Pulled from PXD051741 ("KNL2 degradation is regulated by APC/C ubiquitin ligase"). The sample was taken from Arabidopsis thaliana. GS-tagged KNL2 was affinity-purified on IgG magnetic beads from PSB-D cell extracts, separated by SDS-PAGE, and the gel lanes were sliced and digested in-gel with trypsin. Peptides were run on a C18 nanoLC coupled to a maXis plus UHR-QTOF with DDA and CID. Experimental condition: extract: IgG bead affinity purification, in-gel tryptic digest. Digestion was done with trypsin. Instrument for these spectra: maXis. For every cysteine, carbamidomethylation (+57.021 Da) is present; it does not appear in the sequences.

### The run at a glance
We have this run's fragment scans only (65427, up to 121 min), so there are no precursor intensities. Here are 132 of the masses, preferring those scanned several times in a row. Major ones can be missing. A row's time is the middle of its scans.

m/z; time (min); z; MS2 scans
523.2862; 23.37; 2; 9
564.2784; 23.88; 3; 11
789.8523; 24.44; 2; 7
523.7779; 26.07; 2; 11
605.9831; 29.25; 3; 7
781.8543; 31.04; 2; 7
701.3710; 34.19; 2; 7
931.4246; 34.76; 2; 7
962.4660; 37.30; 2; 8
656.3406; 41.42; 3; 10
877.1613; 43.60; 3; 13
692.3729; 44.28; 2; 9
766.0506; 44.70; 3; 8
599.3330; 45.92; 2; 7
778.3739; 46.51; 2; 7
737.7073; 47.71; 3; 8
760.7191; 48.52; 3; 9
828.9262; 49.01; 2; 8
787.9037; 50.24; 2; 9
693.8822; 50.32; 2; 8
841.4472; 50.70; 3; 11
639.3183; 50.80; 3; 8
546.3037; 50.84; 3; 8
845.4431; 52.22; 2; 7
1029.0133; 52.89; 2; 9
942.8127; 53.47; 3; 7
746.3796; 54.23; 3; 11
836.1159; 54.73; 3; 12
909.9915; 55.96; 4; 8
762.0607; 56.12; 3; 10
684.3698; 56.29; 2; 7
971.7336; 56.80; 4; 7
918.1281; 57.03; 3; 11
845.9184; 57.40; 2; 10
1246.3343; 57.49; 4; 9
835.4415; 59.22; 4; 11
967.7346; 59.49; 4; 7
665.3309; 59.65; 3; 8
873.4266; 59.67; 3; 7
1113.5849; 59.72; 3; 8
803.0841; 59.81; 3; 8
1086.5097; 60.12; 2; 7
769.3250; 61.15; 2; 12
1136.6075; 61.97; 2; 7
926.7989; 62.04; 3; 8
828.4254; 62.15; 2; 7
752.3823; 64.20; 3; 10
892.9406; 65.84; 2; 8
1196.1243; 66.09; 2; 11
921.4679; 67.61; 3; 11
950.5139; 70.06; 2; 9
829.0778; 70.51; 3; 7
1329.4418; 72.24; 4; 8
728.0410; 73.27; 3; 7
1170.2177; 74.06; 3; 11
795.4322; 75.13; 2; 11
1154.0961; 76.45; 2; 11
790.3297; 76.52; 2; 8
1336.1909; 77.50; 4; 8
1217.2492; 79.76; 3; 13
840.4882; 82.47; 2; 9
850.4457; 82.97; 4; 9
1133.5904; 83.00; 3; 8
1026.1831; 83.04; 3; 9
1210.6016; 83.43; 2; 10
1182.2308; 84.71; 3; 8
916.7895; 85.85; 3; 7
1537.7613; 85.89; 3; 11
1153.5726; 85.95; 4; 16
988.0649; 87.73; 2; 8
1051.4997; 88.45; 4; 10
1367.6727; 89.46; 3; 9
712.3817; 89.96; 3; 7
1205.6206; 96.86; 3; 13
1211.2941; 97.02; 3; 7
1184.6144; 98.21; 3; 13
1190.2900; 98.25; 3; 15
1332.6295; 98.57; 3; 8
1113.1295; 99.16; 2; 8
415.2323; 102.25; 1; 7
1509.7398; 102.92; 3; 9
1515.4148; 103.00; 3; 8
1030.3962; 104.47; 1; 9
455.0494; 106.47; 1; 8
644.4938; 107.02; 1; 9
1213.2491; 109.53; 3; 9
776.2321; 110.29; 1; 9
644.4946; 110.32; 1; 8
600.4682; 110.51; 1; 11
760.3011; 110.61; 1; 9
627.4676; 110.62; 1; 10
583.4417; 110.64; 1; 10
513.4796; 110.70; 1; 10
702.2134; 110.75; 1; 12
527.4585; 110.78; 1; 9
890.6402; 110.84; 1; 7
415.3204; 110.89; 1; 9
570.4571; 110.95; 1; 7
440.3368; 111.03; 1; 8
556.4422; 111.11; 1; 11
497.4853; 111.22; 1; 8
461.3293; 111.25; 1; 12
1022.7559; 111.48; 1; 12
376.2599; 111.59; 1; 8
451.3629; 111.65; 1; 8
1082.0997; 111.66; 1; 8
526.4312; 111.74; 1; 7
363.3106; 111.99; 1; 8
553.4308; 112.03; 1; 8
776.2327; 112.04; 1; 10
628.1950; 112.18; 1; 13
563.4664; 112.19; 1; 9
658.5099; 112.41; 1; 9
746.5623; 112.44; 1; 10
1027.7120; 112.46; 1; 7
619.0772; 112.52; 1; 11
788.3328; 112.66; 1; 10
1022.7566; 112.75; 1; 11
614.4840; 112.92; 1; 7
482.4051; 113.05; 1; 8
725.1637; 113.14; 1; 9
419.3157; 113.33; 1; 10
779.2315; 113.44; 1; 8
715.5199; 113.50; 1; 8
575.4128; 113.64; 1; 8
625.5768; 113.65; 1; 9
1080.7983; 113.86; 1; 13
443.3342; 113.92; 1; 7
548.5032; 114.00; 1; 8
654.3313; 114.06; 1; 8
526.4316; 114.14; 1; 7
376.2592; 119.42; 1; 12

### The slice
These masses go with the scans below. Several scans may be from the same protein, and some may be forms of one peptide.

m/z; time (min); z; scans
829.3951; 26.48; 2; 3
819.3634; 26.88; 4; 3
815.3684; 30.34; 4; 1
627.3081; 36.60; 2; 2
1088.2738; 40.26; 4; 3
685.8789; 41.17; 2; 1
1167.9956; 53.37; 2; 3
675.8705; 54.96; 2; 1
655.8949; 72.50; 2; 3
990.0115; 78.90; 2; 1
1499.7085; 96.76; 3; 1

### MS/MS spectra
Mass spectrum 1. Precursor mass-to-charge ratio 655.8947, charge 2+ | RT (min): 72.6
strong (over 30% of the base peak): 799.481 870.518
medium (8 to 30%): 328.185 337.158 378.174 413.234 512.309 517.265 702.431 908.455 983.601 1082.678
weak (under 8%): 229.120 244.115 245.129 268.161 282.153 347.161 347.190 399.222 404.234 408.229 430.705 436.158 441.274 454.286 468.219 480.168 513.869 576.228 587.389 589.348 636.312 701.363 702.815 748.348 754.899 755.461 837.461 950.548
Top candidate: DIVLAPLGLFPR
Match confidence: 0.99
Not ruled out: none close
Protein: E3 ubiquitin-protein ligase UPL3 (UPL3, Q6WWW4)
Identified fragments: 229.120 = b2 | 245.129 = internal FP | 328.185 = b3 | 441.274 = b4 | 512.309 = b5 | 589.348 = y5 | 702.431 = y6 | 799.481 = y7 | 870.518 = y8 | 983.601 = y9 | 1082.678 = y10

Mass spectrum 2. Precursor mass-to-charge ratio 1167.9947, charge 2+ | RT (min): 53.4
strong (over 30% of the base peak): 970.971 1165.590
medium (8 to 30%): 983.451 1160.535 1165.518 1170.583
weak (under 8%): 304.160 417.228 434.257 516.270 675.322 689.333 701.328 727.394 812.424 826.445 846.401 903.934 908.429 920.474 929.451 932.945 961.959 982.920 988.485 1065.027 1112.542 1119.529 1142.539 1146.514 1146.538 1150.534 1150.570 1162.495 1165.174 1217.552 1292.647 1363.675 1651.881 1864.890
Top candidate: none found

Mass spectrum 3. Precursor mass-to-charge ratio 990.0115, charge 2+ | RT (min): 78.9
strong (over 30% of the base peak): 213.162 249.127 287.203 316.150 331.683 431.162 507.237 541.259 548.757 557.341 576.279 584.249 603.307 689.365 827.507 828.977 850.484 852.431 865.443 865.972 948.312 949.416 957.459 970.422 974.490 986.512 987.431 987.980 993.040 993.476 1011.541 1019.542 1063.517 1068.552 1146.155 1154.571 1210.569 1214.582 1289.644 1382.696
Top candidate: TFTGVDVFTVFQDVYLK
Match confidence: 0.35
Not ruled out: other, probability 0.65
Protein: Probable plastid-lipid-associated protein 12, chloroplastic (PAP12, Q8LAP6), if the peptide is right
Identified fragments: 249.127 = b2 | 1011.541 = y8

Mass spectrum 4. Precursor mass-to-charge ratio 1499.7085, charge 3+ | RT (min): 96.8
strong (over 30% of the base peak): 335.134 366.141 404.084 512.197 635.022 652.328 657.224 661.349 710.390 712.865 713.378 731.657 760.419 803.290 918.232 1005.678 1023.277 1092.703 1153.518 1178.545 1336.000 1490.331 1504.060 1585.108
Top candidate: unknown

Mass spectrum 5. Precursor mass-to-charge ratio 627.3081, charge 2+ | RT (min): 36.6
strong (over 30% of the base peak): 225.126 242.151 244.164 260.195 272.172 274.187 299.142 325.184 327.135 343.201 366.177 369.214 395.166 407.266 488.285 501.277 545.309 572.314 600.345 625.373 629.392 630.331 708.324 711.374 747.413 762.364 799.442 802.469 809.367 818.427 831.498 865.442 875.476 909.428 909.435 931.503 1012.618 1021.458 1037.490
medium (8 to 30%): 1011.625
Top candidate: AFCQFVTGAPR
Match confidence: 0.99
Not ruled out: none close
Protein: E3 ubiquitin-protein ligase UPL3 (UPL3, Q6WWW4)
Identified fragments: 272.172 = y2 | 501.277 = y5 | 600.345 = y6 | 747.413 = y7 | 875.476 = y8

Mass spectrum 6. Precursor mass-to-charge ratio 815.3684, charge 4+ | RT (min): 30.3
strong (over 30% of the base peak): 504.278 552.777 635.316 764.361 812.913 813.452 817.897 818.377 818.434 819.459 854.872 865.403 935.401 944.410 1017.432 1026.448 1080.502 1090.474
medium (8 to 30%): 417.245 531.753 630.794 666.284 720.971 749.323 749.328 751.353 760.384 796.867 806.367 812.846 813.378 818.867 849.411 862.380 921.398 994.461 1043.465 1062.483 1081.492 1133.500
Top candidate: QAQQQQHYGSHGYPNYYQSQTEMSLER
Match confidence: 0.90
Not ruled out: none close
Protein: At1g29350/F15D2_27 (Q8W0Z3)
Identified fragments: 417.245 = y3 | 504.278 = y4 | 531.753 = y9-H2O 2+ | 635.316 = y5 | 666.284 = internal PNYYQ | 764.361 = y6 | 865.403 = y7 | 935.401 = b16-H2O 2+ | 944.410 = b16 2+ | 994.461 = b8-H2O | 1017.432 = b17-NH3 2+ | 1043.465 = y17-NH3 2+ | 1062.483 = y9-H2O | 1080.502 = y9 | 1133.500 = b19 2+

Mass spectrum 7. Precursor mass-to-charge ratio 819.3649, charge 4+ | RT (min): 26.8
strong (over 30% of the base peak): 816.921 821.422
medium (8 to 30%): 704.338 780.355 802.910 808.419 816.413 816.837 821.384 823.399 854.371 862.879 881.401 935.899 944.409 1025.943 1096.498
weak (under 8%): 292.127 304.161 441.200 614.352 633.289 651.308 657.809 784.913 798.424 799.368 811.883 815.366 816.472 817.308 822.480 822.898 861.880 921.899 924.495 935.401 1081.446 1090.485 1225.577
Against scan 6, the neutral mass is about 15.99 Da heavier. Recurring here: scan 6's b16 2+. Shifted by that mass: scan 6's y5 to 651.308, y6 to 780.355, y7 to 881.401, y9 to 1096.498.
Top candidate: QAQQQQHYGSHGYPNYYQSQTEM[+15.9949]SLER
Match confidence: 0.90
Not ruled out: none close
Protein: At1g29350/F15D2_27 (Q8W0Z3)
Identified fragments: 304.161 = y2 | 441.200 = y7 2+ | 651.308 = y5 | 780.355 = y6 | 854.371 = b15-NH3 2+ | 862.879 = b15 2+ | 881.401 = y7 | 935.401 = b16-H2O 2+ | 935.899 = b16-NH3 2+ | 944.409 = b16 2+ | 1025.943 = b17 2+ | 1096.498 = y9

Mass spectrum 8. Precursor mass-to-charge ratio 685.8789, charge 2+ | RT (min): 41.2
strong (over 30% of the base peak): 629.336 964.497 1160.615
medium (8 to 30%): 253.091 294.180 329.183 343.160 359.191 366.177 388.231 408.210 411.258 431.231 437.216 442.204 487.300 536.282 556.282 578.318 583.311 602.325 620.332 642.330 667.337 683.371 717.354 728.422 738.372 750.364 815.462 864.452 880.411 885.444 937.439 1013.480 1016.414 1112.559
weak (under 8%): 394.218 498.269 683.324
Top candidate: LPPVTLGDGISSSK
Match confidence: 0.90
Not ruled out: none close
Protein: At1g29350/F15D2_27 (Q8W0Z3)
Identified fragments: 294.180 = internal PPV | 343.160 = internal LGDG | 408.210 = y4 | 411.258 = internal PVTL | 578.318 = y6 | 583.311 = internal PVTLGD | 620.332 = y13-H2O 2+ | 629.336 = y13 2+ | 750.364 = y8 | 964.497 = y10 | 1160.615 = y12
Apparently also in the isolation window: EDEERLDEVGYDDVGGVR [z=3] - 388.231 = y4 | 487.300 = y5 | 602.325 = y6 | 717.354 = y7 | 937.439 = y9 | 1016.414 = b8

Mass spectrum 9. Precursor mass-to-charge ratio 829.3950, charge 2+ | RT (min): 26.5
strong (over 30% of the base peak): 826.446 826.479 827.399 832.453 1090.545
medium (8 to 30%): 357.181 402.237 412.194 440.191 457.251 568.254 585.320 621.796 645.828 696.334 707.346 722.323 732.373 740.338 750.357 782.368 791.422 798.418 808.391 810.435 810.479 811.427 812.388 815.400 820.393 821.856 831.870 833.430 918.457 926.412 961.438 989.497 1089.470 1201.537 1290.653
Top candidate: SASGHQTAWFGAPGQR
Match confidence: 0.99
Not ruled out: none close
Protein: At1g29350/F15D2_27 (Q8W0Z3)
Identified fragments: 412.194 = a5 | 440.191 = b5 | 457.251 = y4 | 568.254 = b6 | 585.320 = y6 | 722.323 = b8-H2O | 732.373 = y7 | 740.338 = b8 | 750.357 = y14 2+ | 820.393 = precursor-H2O 2+ | 918.457 = y8 | 926.412 = b9 | 989.497 = y9 | 1090.545 = y10 | 1201.537 = b12

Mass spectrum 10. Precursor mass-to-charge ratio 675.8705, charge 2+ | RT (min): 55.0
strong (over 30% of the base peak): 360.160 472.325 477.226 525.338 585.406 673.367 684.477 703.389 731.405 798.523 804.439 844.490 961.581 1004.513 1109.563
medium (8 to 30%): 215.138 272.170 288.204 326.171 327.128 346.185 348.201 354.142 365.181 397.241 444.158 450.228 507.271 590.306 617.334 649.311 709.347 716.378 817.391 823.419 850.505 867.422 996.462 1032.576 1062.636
Top candidate: SNSTYNVLALLR
Match confidence: 0.99
Not ruled out: none close
Protein: E3 ubiquitin-protein ligase UPL3 (UPL3, Q6WWW4)
Identified fragments: 288.204 = y2 | 472.325 = y4 | 585.406 = y5 | 684.477 = y6 | 798.523 = y7 | 961.581 = y8 | 1062.636 = y9

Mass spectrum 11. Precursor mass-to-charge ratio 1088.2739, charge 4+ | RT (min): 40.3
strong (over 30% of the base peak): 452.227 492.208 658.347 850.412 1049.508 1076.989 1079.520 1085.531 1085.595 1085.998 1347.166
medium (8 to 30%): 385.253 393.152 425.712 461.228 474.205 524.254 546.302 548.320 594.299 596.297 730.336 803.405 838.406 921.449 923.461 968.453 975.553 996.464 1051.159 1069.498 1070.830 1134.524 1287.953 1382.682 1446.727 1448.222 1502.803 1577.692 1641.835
Top candidate: TM[+15.9949]SGVPTNTYYNLQAQQQLQLQHQQQQQQAQQAAGGYR
Match confidence: 0.90
Not ruled out: none close
Protein: At1g29350/F15D2_27 (Q8W0Z3)
Identified fragments: 425.712 = y8 2+ | 452.227 = y4 | 461.228 = y9 2+ | 474.205 = b5-H2O | 492.208 = b5 | 594.299 = y6 | 850.412 = y8 | 921.449 = y9 | 1049.508 = y10 | 1347.166 = y23 2+ | 1382.682 = y24 2+ | 1446.727 = y25 2+ | 1641.835 = y28 2+

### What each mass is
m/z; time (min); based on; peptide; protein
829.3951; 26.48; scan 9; SASGHQTAWFGAPGQR; At1g29350/F15D2_27 (Q8W0Z3)
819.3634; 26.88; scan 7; QAQQQQHYGSHGYPNYYQSQTEM[+15.9949]SLER; At1g29350/F15D2_27 (Q8W0Z3)
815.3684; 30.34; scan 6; QAQQQQHYGSHGYPNYYQSQTEMSLER; At1g29350/F15D2_27 (Q8W0Z3)
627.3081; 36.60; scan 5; AFCQFVTGAPR; UPL3
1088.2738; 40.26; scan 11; TM[+15.9949]SGVPTNTYYNLQAQQQLQLQHQQQQQQAQQAAGGYR; At1g29350/F15D2_27 (Q8W0Z3)
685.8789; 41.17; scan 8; LPPVTLGDGISSSK; At1g29350/F15D2_27 (Q8W0Z3)
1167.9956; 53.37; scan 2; no label; -
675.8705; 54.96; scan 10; SNSTYNVLALLR; UPL3
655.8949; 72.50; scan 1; DIVLAPLGLFPR; UPL3
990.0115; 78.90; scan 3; TFTGVDVFTVFQDVYLK (only a guess); PAP12, if the peptide is right
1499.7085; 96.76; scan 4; no label; -

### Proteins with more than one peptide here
- Scans 1, 5 and 10: 3 peptides of E3 ubiquitin-protein ligase UPL3 (UPL3, Q6WWW4). These scans cover residues 1329-1340, 1560-1571 and 1799-1809 of its 1888 residues.
- Scans 6, 7, 8, 9 and 11: 4 peptides of At1g29350/F15D2_27 (Q8W0Z3). These scans cover residues 162-191 and 738-802 of its 832 residues.